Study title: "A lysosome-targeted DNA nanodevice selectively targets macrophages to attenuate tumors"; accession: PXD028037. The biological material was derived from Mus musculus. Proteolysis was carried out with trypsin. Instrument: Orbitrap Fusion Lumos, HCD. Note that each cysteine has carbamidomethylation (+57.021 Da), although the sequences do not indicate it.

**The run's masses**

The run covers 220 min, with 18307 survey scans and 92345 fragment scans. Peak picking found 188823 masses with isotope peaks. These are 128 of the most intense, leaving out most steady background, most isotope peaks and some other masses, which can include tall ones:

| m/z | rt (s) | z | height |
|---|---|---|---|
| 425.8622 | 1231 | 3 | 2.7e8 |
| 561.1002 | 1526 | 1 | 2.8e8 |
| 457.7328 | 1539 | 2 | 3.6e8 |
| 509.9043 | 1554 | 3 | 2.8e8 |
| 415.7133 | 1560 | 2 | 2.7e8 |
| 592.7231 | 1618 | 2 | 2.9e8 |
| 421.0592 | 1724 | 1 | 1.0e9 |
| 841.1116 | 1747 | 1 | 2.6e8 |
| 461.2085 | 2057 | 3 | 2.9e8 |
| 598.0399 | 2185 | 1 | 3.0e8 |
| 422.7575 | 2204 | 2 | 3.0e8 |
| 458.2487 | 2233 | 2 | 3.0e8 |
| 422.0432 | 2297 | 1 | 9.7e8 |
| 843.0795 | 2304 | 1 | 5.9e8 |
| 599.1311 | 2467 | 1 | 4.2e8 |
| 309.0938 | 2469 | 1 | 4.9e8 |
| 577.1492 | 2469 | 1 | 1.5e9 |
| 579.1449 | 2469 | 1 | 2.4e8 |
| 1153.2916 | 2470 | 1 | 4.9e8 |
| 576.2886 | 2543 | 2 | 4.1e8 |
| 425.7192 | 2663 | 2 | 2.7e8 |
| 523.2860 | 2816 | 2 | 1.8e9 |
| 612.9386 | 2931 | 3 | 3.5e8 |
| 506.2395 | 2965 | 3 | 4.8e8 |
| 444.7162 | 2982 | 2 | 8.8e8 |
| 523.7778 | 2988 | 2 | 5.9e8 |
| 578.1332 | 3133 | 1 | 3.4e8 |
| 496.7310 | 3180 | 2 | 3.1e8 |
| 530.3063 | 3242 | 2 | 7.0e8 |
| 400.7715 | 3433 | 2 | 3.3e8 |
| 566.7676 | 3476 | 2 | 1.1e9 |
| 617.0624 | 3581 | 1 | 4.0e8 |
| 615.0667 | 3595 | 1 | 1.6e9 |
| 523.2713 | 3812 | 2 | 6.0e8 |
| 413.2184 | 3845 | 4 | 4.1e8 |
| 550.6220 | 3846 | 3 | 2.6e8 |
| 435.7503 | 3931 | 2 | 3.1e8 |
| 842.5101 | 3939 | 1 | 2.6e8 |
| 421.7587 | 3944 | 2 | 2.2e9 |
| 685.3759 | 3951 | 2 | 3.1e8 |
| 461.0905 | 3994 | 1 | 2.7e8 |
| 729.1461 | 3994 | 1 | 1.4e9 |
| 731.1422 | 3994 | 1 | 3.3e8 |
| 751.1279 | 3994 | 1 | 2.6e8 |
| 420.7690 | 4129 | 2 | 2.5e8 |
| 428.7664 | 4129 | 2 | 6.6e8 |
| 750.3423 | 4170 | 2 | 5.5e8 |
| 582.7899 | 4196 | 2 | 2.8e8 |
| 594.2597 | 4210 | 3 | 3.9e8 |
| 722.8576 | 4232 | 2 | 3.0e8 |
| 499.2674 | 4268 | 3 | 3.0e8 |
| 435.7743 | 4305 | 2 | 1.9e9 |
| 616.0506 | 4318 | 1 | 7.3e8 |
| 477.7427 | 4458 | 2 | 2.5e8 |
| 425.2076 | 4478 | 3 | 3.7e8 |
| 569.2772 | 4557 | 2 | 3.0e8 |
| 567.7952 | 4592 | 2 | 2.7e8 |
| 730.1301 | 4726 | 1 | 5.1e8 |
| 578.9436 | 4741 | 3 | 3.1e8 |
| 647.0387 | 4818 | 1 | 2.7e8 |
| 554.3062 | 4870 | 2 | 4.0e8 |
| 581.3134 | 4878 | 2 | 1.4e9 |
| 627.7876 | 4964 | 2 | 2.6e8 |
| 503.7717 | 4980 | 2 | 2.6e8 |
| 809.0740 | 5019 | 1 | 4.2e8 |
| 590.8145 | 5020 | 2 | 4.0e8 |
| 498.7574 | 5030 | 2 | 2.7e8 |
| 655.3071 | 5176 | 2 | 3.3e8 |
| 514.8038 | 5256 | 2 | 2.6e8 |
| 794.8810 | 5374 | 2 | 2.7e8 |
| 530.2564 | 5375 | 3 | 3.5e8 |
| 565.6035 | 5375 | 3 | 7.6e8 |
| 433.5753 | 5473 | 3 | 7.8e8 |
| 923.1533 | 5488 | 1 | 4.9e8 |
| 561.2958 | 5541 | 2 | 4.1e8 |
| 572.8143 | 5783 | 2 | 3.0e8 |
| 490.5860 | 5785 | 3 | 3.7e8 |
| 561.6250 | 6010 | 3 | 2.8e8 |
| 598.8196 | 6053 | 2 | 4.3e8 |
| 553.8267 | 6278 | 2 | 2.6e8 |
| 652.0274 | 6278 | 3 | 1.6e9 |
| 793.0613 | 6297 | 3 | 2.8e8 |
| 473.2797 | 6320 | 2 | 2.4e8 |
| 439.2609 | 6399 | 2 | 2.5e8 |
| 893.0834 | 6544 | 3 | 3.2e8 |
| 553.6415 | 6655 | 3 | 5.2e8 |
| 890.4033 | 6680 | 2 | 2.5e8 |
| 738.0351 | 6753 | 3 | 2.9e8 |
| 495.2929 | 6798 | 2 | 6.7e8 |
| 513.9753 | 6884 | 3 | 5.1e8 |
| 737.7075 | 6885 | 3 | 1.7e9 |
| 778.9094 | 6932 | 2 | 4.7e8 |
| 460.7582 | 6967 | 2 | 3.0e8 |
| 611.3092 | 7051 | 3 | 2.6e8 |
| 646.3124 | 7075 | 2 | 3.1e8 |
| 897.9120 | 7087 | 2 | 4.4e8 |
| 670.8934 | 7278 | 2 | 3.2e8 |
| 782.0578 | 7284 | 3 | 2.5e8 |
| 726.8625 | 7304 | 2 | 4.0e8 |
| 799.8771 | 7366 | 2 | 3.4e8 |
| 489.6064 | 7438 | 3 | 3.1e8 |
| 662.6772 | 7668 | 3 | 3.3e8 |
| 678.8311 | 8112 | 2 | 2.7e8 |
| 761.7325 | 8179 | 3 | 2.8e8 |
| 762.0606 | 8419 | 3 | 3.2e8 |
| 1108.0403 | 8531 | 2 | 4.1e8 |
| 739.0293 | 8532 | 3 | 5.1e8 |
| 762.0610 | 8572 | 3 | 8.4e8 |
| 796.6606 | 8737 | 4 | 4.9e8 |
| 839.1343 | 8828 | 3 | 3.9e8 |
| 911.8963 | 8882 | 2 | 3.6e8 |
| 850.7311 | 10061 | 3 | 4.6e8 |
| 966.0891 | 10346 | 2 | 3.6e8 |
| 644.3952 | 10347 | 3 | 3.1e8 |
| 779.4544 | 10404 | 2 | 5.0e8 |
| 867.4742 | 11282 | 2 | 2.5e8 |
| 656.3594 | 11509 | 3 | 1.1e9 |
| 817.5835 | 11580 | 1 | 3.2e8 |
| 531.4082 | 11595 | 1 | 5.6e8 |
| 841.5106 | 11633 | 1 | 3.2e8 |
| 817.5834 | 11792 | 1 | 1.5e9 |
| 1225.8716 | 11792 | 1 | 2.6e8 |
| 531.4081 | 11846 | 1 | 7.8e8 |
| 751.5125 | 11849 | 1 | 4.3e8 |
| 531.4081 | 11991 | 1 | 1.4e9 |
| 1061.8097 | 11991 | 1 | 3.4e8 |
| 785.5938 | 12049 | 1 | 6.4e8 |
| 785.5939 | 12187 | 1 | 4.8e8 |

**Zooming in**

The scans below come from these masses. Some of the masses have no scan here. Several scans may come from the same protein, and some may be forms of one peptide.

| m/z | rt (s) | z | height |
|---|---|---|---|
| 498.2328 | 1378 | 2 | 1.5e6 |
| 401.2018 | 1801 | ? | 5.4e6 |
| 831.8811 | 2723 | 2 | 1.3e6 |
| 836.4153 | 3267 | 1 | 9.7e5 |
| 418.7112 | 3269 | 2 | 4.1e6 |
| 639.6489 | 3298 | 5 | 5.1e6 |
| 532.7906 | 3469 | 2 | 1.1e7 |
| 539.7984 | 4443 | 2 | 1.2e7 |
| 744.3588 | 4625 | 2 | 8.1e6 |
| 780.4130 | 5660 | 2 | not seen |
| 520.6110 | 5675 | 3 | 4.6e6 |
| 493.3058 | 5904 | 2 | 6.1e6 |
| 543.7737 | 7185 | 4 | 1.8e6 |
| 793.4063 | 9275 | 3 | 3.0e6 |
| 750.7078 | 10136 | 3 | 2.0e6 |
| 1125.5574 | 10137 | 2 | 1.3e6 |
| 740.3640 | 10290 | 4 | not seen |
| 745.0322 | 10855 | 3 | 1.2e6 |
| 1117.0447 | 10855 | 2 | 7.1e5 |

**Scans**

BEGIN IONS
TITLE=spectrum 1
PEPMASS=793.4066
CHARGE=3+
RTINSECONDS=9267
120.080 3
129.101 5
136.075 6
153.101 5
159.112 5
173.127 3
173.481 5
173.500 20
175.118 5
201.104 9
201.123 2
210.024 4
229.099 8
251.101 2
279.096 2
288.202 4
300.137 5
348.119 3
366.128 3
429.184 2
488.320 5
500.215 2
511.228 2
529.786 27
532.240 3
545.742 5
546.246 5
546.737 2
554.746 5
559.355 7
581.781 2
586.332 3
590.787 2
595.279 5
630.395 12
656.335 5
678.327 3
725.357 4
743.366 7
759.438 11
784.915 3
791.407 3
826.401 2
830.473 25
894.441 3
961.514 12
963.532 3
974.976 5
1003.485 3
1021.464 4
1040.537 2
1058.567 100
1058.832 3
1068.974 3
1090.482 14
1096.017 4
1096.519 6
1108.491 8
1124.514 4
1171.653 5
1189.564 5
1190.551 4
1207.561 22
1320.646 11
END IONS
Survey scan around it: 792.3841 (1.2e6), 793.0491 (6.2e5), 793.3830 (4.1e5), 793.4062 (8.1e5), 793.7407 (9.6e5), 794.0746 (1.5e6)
Ion assignments: 175.118: y1 +R; 288.202: y2 +I; 488.320: y4 +SI; 559.355: y5 +A; 630.395: y6 +A; 759.438: y7 +E; 830.473: y8 +A; 961.514: y9 +M; 1058.567: y10 +P; 529.786: y10++; 1171.653: y11 +I; 586.332: y11++; 656.335: b6; 743.366: b7 +S; 1021.464: b9 +YD; 511.228: b9++; 1108.491: b10 +S; 554.746: b10++; 1207.561: b11 +V; 1320.646: b12 +I; 120.080: b2-H2O++; 725.357: b7-H2O; 1090.482: b10-H2O; 545.742: b10-H2O++; 1189.564: b11-H2O; 595.279: b11-H2O++; 173.127: int LS-CO; 201.104: int PM-CO; 201.123: int LS; 229.099: int PM; 251.101: int SY; 279.096: int YD; 300.137: int PMA; 348.119: int SYD-H2O; 366.128: int SYD; 500.215: int PMAEA; 136.075: immonium Y; 546.246: b10-H2O++ isotope
First choice: KQGDNLSYDSVIPMAEAASIIR [0.99]
Source protein: Integrin alpha-X (Itgax, Q9QXH4)

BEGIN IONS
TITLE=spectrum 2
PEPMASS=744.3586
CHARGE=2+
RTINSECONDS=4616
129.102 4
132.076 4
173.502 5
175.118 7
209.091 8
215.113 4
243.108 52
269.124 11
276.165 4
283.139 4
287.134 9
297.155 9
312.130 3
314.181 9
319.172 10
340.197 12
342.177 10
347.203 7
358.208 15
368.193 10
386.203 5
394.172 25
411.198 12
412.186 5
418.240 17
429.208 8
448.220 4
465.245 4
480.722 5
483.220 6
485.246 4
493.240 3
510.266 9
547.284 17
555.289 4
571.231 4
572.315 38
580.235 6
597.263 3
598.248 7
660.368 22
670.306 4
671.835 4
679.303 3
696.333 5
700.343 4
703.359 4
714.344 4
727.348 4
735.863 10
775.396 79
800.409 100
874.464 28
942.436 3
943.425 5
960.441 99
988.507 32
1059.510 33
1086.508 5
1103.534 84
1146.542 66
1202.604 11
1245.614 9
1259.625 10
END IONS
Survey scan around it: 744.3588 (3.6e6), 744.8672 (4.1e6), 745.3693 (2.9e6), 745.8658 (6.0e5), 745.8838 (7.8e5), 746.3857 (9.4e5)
Ion assignments: 175.118: y1 +R; 319.172: y3 +GS; 418.240: y4 +V; 572.315: y6 +PG; 703.359: y7 +M; 800.409: y8 +P; 960.441: y9 +C; 480.722: y9++; 1059.510: y10 +V; 1146.542: y11 +S; 1245.614: y12 +V; 243.108: b3 +GGQ; 342.177: b4 +V; 429.208: b5 +S; 555.289: y6-NH3; 942.436: y9-H2O; 943.425: y9-NH3; 411.198: b5-H2O; 412.186: b5-NH3; 510.266: b6-H2O; 670.306: b7-H2O; 215.113: a3; 314.181: a4
First choice: GGQVSVCPMPGVGSR [0.99]
Source protein: Integrin alpha-X (Itgax, Q9QXH4)
Likely co-fragmented peptide: AGTGVDNVDLEAATR (2+, m/z 744.87): 276.165: y2; 287.134: b4; 347.203: y3; 386.203: b5; 547.284: y5; 660.368: y6; 714.344: b8; 775.396: y7; 874.464: y8; 988.507: y9; 1103.534: y10; 1202.604: y11; 1259.625: y12

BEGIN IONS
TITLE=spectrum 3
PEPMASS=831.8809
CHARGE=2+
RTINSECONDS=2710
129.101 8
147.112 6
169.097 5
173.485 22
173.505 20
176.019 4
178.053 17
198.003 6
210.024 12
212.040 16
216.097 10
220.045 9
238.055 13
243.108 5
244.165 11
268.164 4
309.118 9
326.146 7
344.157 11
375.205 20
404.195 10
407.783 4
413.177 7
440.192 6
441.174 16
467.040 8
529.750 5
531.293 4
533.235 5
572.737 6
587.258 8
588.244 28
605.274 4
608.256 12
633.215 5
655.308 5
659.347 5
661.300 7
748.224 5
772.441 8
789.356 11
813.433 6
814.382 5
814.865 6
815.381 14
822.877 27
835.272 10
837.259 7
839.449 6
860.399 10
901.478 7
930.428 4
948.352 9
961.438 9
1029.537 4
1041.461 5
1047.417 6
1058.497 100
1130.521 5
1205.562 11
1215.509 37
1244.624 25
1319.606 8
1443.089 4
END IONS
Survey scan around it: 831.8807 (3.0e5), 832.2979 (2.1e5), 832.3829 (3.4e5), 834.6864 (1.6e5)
Ion assignments: 147.112: y1 +K; 244.165: y2 +P; 404.195: y3 +C; 533.235: y4 +E; 661.300: y5 +Q; 789.356: y6 +Q; 860.399: y7 +A; 961.438: y8 +T; 1058.497: y9 +P; 529.750: y9++; 1205.562: y10 +F; 1319.606: y11 +N; 216.097: b2 +QS; 344.157: b3 +Q; 605.274: b5 +NF; 1130.521: b10; 129.101: y1-H2O; 1041.461: y9-NH3; 326.146: b3-H2O; 440.192: b4-H2O; 441.174: b4-NH3; 587.258: b5-H2O; 588.244: b5-NH3; 822.877: parent-H2O++; 243.108: int QN; 655.308: int PTAQQE
First choice: QSQNFPTAQQECPK [0.99]
Source protein: Integrin alpha-X (Itgax, Q9QXH4)

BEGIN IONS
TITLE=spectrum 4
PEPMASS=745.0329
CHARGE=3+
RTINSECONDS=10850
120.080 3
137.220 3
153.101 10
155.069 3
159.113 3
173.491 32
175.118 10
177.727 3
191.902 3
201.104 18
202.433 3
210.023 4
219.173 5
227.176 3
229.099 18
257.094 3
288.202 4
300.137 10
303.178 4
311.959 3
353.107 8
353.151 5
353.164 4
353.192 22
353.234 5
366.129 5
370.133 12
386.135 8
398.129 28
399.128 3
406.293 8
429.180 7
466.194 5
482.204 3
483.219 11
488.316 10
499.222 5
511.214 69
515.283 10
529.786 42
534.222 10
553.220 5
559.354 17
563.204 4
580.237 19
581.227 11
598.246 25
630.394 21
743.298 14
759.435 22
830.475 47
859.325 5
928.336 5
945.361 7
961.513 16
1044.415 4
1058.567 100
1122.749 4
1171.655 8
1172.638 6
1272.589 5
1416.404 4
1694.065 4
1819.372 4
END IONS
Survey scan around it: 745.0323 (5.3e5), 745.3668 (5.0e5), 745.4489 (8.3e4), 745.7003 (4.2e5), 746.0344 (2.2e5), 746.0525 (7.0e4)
Relative to scan 1, this peptide measures about 145.12 Da lighter. Recurring here: scan 1's y5, y6, y7, y8, y9, y10, y10++ and y11. Moved by the same mass: that scan's b6 to 511.214 (b5 here), b7 to 598.246 (b6 here).
Ion assignments: 175.118: y1 +R; 288.202: y2 +I; 488.316: y4 +SI; 559.354: y5 +A; 630.394: y6 +A; 759.435: y7 +E; 830.475: y8 +A; 961.513: y9 +M; 1058.567: y10 +P; 529.786: y10++; 1171.655: y11 +I; 398.129: b4; 511.214: b5 +L; 598.246: b6 +S; 580.237: b6-H2O; 581.227: b6-NH3; 743.298: b7-H2O; 945.361: b9-H2O; 1044.415: b10-H2O; 370.133: a4; 483.219: a5; 201.104: int PM-CO; 227.176: int II; 229.099: int PM; 300.137: int PMA; 366.129: int SYD; 429.180: int PMAE
First choice: [Gln->pyro-Glu]-QGDNLSYDSVIPMAEAASIIR [0.99]
Source protein: Integrin alpha-X (Itgax, Q9QXH4)

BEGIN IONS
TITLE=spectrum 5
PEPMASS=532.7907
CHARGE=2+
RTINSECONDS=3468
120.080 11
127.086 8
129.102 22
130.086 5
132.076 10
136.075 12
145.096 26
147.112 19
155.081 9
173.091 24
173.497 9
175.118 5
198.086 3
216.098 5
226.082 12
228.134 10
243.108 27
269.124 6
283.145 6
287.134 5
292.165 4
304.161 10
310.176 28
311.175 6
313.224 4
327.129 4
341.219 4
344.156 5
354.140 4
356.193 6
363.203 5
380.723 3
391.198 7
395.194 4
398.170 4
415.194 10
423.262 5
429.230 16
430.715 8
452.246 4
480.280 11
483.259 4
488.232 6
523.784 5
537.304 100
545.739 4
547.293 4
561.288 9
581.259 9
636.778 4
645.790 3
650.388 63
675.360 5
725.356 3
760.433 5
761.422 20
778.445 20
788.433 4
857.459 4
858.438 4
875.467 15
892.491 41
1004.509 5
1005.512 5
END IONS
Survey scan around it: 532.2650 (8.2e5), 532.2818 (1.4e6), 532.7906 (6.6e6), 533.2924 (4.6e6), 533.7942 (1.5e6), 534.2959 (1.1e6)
Ion assignments: 147.112: y1 +K; 310.176: y2 +Y; 423.262: y3 +L; 480.280: y4 +G; 537.304: y5 +G; 650.388: y6 +I; 778.445: y7 +Q; 892.491: y8 +N; 173.091: b2 +AT; 287.134: b3 +N; 415.194: b4 +Q; 129.102: y1-H2O; 130.086: y1-NH3; 292.165: y2-H2O; 761.422: y7-NH3; 875.467: y8-NH3; 155.081: b2-H2O; 269.124: b3-H2O; 398.170: b4-NH3; 145.096: a2; 523.784: parent-H2O++; 198.086: int TN-H2O; 216.098: int TN; 228.134: int IGG; 243.108: int NQ; 341.219: int IGGL; 344.156: int TNQ; 356.193: int NQI; 391.198: int GGLY; 136.075: immonium Y
First choice: ATNQIGGLYK [0.99]
Source protein: Integrin alpha-X (Itgax, Q9QXH4)

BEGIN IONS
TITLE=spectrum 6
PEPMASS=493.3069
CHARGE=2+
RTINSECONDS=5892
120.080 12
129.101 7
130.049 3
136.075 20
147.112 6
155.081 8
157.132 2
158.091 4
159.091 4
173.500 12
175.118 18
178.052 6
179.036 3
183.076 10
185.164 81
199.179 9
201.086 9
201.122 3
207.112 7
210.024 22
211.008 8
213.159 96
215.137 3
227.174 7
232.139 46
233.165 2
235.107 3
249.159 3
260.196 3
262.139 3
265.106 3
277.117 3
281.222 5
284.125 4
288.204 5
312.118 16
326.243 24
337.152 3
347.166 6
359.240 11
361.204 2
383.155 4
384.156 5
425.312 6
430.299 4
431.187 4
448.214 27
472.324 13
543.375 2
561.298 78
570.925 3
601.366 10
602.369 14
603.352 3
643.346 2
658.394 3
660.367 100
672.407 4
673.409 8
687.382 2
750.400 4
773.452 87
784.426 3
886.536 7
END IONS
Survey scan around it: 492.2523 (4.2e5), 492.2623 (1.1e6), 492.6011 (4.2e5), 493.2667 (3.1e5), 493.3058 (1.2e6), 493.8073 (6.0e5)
Ion assignments: 175.118: y1 +R; 232.139: y2 +G; 347.166: y3 +D; 448.214: y4 +T; 561.298: y5 +I; 660.367: y6 +V; 773.452: y7 +I; 886.536: y8 +L; 213.159: b2 +VL; 326.243: b3 +I; 425.312: b4 +V; 158.091: y1-NH3; 431.187: y4-NH3; 643.346: y6-NH3; 185.164: a2; 199.179: int LI-CO; 215.137: int IT; 227.174: int LI
First choice: VLIVITDGR [0.98]
Source protein: Integrin alpha-X (Itgax, Q9QXH4) (or a close relative)

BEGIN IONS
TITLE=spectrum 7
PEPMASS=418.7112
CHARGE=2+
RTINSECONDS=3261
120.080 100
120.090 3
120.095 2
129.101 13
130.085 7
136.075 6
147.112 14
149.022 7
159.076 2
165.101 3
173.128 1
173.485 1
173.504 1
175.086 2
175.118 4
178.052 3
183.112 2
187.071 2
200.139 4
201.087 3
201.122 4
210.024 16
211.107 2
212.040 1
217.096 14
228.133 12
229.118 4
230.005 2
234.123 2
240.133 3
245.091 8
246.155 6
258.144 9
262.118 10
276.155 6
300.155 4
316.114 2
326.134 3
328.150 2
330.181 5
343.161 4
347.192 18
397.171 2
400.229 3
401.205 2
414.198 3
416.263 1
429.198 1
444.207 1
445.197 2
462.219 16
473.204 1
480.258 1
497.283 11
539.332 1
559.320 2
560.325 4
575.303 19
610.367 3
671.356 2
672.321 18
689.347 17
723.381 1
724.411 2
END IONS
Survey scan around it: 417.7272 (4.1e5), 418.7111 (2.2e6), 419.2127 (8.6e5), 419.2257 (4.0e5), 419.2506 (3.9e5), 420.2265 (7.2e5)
Ion assignments: 147.112: y1 +K; 276.155: y2 +E; 347.192: y3 +A; 462.219: y4 +D; 575.303: y5 +L; 689.347: y6 +N; 262.118: b2 +FN; 129.101: y1-H2O; 130.085: y1-NH3; 258.144: y2-H2O; 444.207: y4-H2O; 445.197: y4-NH3; 672.321: y6-NH3; 245.091: b2-NH3; 473.204: b4-NH3; 234.123: a2; 159.076: int DA-CO; 187.071: int DA; 200.139: int NL-CO; 201.087: int AE; 201.122: int LD-CO; 228.133: int NL; 229.118: int LD; 300.155: int LDA; 316.114: int DAE; 343.161: int NLD; 414.198: int NLDA; 429.198: int LDAE; 120.080: immonium F
First choice: FNLDAEK [0.99]
Source protein: Integrin alpha-X (Itgax, Q9QXH4)

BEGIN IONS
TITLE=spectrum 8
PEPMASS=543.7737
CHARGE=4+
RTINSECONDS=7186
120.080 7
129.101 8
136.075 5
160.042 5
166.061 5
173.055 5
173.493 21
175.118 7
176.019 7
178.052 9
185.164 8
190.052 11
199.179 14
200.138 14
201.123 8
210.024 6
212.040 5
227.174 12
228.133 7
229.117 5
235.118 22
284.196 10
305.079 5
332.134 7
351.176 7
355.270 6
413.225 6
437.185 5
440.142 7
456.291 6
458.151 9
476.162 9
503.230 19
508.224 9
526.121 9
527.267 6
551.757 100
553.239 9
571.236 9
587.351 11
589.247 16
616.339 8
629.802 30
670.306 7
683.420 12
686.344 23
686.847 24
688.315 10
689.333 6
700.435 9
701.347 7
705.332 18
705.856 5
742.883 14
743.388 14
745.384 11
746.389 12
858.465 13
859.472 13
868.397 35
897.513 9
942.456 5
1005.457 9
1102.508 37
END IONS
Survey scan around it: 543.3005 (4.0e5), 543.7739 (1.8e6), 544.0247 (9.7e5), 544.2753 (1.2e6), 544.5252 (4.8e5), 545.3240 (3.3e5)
Ion assignments: 175.118: y1 +R; 413.225: y3 +HT; 705.332: y5 +YE; 868.397: y6 +Y; 1005.457: y7 +H; 503.230: y7++; 1102.508: y8 +P; 551.757: y8++; 629.802: y10++ +GV; 686.344: y11++ +I; 742.883: y12++ +L; 173.055: b2 +DG; 476.162: b5 +STD; 589.247: b6 +L; 688.315: b7 +V; 458.151: b5-H2O; 571.236: b6-H2O; 670.306: b7-H2O; 199.179: int LI-CO; 201.123: int DL-CO; 227.174: int LI; 229.117: int DL; 235.118: int PH; 284.196: int LIG; 136.075: immonium Y; 686.847: y11++ isotope; 743.388: y12++ isotope
First choice: DGSTDLVLIGVPHYYEHTR [0.99]
Source protein: Integrin alpha-X (Itgax, Q9QXH4) (or a close relative)

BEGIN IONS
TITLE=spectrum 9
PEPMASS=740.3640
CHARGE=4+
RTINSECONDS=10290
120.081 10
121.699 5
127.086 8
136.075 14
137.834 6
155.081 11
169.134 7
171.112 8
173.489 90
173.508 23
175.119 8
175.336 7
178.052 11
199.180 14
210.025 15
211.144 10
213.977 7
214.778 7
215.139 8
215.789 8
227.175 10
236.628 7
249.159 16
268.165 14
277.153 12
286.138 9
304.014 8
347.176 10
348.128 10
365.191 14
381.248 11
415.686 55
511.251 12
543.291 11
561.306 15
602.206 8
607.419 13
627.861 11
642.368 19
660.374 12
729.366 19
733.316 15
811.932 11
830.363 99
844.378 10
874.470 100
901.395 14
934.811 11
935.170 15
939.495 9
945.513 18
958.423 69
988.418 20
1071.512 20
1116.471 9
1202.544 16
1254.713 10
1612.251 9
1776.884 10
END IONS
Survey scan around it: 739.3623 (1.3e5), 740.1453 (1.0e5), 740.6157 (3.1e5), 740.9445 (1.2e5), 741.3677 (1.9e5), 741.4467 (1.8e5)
Ion assignments: 175.119: y1 +R; 733.316: y6; 830.363: y7 +P; 415.686: y7++; 901.395: y8 +A; 958.423: y9 +G; 1071.512: y10 +I; 347.176: b4; 561.306: b6 +LT; 660.374: b7 +V; 945.513: b10 +LGD; 543.291: b6-H2O; 642.368: b7-H2O; 286.138: int LGD; 120.081: immonium F
First choice: FGAALTVLGDVN[Deamidated]GDSLADVAIGAPGEEENR [0.90]
Source protein: Integrin alpha-X (Itgax, Q9QXH4) (or a close relative)

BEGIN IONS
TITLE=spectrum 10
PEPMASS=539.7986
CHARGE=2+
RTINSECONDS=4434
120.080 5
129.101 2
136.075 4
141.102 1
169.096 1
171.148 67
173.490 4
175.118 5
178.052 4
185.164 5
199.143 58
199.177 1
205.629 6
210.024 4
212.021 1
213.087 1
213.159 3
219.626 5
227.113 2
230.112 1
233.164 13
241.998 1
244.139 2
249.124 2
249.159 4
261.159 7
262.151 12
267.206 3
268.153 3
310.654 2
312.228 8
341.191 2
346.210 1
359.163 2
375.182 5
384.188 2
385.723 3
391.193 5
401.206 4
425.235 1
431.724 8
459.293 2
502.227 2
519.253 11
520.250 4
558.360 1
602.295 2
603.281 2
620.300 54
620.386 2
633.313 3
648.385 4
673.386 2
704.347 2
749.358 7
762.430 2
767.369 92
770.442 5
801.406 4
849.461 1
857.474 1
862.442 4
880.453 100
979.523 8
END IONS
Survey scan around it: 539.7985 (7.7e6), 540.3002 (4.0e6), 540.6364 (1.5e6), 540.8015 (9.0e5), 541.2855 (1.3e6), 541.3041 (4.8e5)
Ion assignments: 175.118: y1 +R; 262.151: y2 +S; 391.193: y3 +E; 519.253: y4 +Q; 620.300: y5 +T; 310.654: y5++; 767.369: y6 +F; 384.188: y6++; 880.453: y7 +I; 979.523: y8 +V; 199.143: b2 +VV; 312.228: b3 +I; 459.293: b4 +F; 244.139: y2-H2O; 502.227: y4-NH3; 602.295: y5-H2O; 749.358: y6-H2O; 375.182: y6-H2O++; 862.442: y7-H2O; 431.724: y7-H2O++; 171.148: a2; 185.164: int VI-CO; 213.159: int VI; 230.112: int TQ; 233.164: int IF-CO; 249.124: int FT; 261.159: int IF; 120.080: immonium F
First choice: VVIFTQESR [0.99]
Source protein: Integrin alpha-X (Itgax, Q9QXH4) (or a close relative)

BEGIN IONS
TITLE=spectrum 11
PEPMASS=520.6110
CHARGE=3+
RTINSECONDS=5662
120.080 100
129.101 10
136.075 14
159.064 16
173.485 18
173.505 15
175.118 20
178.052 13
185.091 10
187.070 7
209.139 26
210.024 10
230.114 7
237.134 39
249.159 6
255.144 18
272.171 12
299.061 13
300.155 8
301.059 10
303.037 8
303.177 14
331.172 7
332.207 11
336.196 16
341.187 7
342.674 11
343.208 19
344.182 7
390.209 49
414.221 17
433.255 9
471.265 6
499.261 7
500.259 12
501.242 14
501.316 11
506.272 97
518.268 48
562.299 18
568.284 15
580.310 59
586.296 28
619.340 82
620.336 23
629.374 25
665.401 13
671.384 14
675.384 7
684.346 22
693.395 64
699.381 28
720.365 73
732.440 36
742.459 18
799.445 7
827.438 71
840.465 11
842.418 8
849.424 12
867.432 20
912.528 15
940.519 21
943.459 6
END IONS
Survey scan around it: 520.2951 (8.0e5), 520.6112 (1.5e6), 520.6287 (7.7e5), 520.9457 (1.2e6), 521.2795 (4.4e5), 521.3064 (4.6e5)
Ion assignments: 175.118: y1 +R; 303.177: y3 +GA; 390.209: y4 +S; 518.268: y5 +Q; 720.365: y7 +TT; 867.432: y8 +F; 237.134: b2 +HV; 580.310: b5 +ITE; 693.395: b6 +L; 840.465: b7 +F; 471.265: b8++ +T; 500.259: y5-H2O; 501.242: y5-NH3; 849.424: y8-H2O; 332.207: b3-H2O; 433.255: b4-H2O; 562.299: b5-H2O; 675.384: b6-H2O; 684.346: b13-H2O++; 209.139: a2; 665.401: a6; 230.114: int TQ; 344.182: int ITE; 120.080: immonium F
First choice: HVITELFTTQSGAR [0.99]
Source protein: Integrin alpha-X (Itgax, Q9QXH4)

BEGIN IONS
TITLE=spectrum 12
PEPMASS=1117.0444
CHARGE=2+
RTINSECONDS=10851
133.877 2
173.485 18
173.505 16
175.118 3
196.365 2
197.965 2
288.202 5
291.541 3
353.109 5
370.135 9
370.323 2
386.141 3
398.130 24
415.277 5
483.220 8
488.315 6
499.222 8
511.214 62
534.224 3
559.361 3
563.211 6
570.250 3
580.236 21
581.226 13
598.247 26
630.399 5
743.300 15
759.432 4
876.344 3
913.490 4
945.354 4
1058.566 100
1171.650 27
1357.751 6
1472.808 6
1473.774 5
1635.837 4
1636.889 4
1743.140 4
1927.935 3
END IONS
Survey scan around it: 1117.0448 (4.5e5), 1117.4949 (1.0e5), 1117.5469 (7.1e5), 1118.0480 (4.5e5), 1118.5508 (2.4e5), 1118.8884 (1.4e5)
The same neutral mass as scan 4, at another charge and at about the same time. Shared peaks include scan 4's y1, y2, y4, y5, y6, y7, y10 and y11.
Ion assignments: 175.118: y1 +R; 288.202: y2 +I; 488.315: y4 +SI; 559.361: y5 +A; 630.399: y6 +A; 759.432: y7 +E; 1058.566: y10 +PMA; 1171.650: y11 +I; 1357.751: y13 +SV; 1635.837: y15 +YD; 398.130: b4; 511.214: b5 +L; 598.247: b6 +S; 876.344: b8 +YD; 580.236: b6-H2O; 581.226: b6-NH3; 743.300: b7-H2O; 945.354: b9-H2O; 370.135: a4; 483.220: a5; 570.250: a6
First choice: [Gln->pyro-Glu]-QGDNLSYDSVIPMAEAASIIR [0.99]
Source protein: Integrin alpha-X (Itgax, Q9QXH4)

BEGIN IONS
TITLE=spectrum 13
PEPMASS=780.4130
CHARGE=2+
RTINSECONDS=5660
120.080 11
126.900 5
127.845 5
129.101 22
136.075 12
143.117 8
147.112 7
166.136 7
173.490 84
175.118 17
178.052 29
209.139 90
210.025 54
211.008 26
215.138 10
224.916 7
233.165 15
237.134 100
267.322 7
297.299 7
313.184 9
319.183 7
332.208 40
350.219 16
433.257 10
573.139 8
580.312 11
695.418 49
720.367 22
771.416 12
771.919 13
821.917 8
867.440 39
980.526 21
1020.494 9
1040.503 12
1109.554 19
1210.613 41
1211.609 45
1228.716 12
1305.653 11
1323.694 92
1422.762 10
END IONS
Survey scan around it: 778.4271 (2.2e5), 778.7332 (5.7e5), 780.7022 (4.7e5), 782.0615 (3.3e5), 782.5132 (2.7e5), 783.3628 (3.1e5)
Same neutral mass as scan 11, in a different charge state and at about the same time. Shared peaks include that scan's b2, b5, y1, y7 and y8.
Ion assignments: 175.118: y1 +R; 720.367: y7; 867.440: y8 +F; 980.526: y9 +L; 1109.554: y10 +E; 1210.613: y11 +T; 1323.694: y12 +I; 1422.762: y13 +V; 237.134: b2 +HV; 350.219: b3 +I; 580.312: b5 +TE; 332.208: b3-H2O; 433.257: b4-H2O; 209.139: a2; 771.416: parent-H2O++; 215.138: int IT; 120.080: immonium F; 771.919: parent-H2O++ isotope; 1211.609: y11 isotope
First choice: HVITELFTTQSGAR [0.99]
Source protein: Integrin alpha-X (Itgax, Q9QXH4)

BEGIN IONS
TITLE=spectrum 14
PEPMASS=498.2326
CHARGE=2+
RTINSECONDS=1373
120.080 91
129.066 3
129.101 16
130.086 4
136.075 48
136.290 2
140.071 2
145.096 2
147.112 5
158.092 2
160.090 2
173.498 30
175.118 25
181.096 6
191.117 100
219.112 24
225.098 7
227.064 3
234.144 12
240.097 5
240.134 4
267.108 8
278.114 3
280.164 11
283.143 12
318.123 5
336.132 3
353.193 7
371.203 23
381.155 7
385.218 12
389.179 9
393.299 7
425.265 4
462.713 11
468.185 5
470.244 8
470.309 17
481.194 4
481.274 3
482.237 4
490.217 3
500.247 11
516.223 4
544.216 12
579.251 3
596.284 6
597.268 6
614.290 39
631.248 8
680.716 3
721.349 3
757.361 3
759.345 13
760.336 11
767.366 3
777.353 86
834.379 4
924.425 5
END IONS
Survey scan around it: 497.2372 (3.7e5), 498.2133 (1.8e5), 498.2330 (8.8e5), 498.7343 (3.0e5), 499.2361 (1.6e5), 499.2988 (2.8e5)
Ion assignments: 147.112: y1 +K; 234.144: y2 +S; 371.203: y3 +H; 500.247: y4 +E; 614.290: y5 +N; 777.353: y6 +Y; 389.179: y6++; 924.425: y7 +F; 462.713: y7++; 219.112: b2 +AF; 129.101: y1-H2O; 130.086: y1-NH3; 353.193: y3-H2O; 482.237: y4-H2O; 596.284: y5-H2O; 597.268: y5-NH3; 759.345: y6-H2O; 760.336: y6-NH3; 191.117: a2; 225.098: int HS; 267.108: int EH; 278.114: int YN; 468.185: int NEHS; 544.216: int YNEH; 120.080: immonium F; 136.075: immonium Y
First choice: AFYNEHSK [0.99]
Source protein: Integrin alpha-X (Itgax, Q9QXH4)

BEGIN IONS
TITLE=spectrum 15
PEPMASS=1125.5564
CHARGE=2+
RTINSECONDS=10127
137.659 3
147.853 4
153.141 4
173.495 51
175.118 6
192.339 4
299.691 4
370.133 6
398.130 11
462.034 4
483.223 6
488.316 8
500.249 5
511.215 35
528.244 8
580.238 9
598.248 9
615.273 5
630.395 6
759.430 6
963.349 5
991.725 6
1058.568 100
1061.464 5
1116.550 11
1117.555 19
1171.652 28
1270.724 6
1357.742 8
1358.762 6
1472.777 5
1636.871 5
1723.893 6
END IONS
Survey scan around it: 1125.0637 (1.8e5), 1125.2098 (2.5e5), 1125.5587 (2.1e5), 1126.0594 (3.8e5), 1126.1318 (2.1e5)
Compared with scan 4, the neutral mass is about 17.02 Da heavier. Recurring here: that scan's y1, y4, y6, y7, y10 and y11. Shifted by that mass: that scan's b5 to 528.244, b6 to 615.273.
Ion assignments: 175.118: y1 +R; 488.316: y4 +SII; 630.395: y6 +AA; 759.430: y7 +E; 1058.568: y10 +PMA; 1171.652: y11 +I; 1270.724: y12 +V; 1357.742: y13 +S; 1472.777: y14 +D; 528.244: b5; 615.273: b6 +S; 398.130: b4-NH3; 511.215: b5-NH3; 598.248: b6-NH3; 1061.464: b10-H2O; 500.249: a5; 1116.550: parent-H2O++
First choice: QGDNLSYDSVIPMAEAASIIR [0.99]
Source protein: Integrin alpha-X (Itgax, Q9QXH4)

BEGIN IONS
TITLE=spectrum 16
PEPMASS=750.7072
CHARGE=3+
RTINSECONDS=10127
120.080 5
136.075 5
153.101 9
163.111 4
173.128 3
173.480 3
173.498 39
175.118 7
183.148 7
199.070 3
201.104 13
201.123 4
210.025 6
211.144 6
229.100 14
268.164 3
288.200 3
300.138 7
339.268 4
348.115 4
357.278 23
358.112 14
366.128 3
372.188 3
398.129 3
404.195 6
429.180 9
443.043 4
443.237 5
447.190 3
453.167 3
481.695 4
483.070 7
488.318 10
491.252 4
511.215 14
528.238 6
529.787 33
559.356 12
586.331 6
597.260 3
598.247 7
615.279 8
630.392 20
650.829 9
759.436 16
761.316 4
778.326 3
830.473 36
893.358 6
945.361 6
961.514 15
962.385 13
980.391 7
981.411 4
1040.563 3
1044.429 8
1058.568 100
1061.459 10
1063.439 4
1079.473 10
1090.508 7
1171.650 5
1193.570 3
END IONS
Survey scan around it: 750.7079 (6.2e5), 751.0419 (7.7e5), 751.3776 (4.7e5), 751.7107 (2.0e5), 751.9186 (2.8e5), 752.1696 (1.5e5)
Same neutral mass as scan 15, at another charge and at about the same time. Shared peaks include that scan's b5, b6, y1, y4, y6, y7, y10 and y11.
Ion assignments: 175.118: y1 +R; 288.200: y2 +I; 488.318: y4 +SI; 559.356: y5 +A; 630.392: y6 +A; 759.436: y7 +E; 830.473: y8 +A; 961.514: y9 +M; 1058.568: y10 +P; 529.787: y10++; 1171.650: y11 +I; 586.331: y11++; 528.238: b5; 615.279: b6 +S; 778.326: b7 +Y; 893.358: b8 +D; 980.391: b9 +S; 1079.473: b10 +V; 1040.563: y10-H2O; 398.129: b4-NH3; 511.215: b5-NH3; 597.260: b6-H2O; 598.247: b6-NH3; 761.316: b7-NH3; 962.385: b9-H2O; 1061.459: b10-H2O; 173.128: int LS-CO; 183.148: int IP-CO; 201.104: int PM-CO; 201.123: int LS; 211.144: int IP; 229.100: int PM; 300.138: int PMA; 366.128: int SYD; 429.180: int PMAE; 136.075: immonium Y
First choice: QGDNLSYDSVIPMAEAASIIR [0.99]
Source protein: Integrin alpha-X (Itgax, Q9QXH4)

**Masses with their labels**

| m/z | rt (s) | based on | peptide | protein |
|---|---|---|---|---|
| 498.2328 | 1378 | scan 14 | AFYNEHSK | Itgax |
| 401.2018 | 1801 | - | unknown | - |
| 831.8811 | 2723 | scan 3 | QSQNFPTAQQECPK | Itgax |
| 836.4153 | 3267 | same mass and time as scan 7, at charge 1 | FNLDAEK | Itgax |
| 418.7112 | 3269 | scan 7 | FNLDAEK | Itgax |
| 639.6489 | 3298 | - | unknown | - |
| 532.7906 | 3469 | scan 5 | ATNQIGGLYK | Itgax |
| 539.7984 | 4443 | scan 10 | VVIFTQESR | Itgax (or a close relative) |
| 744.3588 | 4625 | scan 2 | GGQVSVCPMPGVGSR | Itgax |
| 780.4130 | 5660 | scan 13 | HVITELFTTQSGAR | Itgax |
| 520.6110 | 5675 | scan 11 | HVITELFTTQSGAR | Itgax |
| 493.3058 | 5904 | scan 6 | VLIVITDGR | Itgax (or a close relative) |
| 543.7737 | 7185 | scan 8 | DGSTDLVLIGVPHYYEHTR | Itgax (or a close relative) |
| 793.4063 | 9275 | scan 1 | KQGDNLSYDSVIPMAEAASIIR | Itgax |
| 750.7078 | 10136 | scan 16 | QGDNLSYDSVIPMAEAASIIR | Itgax |
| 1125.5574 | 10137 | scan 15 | QGDNLSYDSVIPMAEAASIIR | Itgax |
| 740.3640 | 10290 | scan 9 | FGAALTVLGDVN[Deamidated]GDSLADVAIGAPGEEENR | Itgax (or a close relative) |
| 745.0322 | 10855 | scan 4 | [Gln->pyro-Glu]-QGDNLSYDSVIPMAEAASIIR | Itgax |
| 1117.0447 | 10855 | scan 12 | [Gln->pyro-Glu]-QGDNLSYDSVIPMAEAASIIR | Itgax |

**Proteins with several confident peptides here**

- Scans 1, 2, 3, 4, 5, 6, 7, 8, 9, 10, 11, 12, 13, 14, 15 and 16: 12 peptides of Integrin alpha-X (Itgax, Q9QXH4). These scans cover residues 20-26, 59-68, 135-148, 235-248, 254-284, 292-299, 434-442, 471-504 and 522-551 of its 1169 residues. 4 of the peptides could also come from a close relative.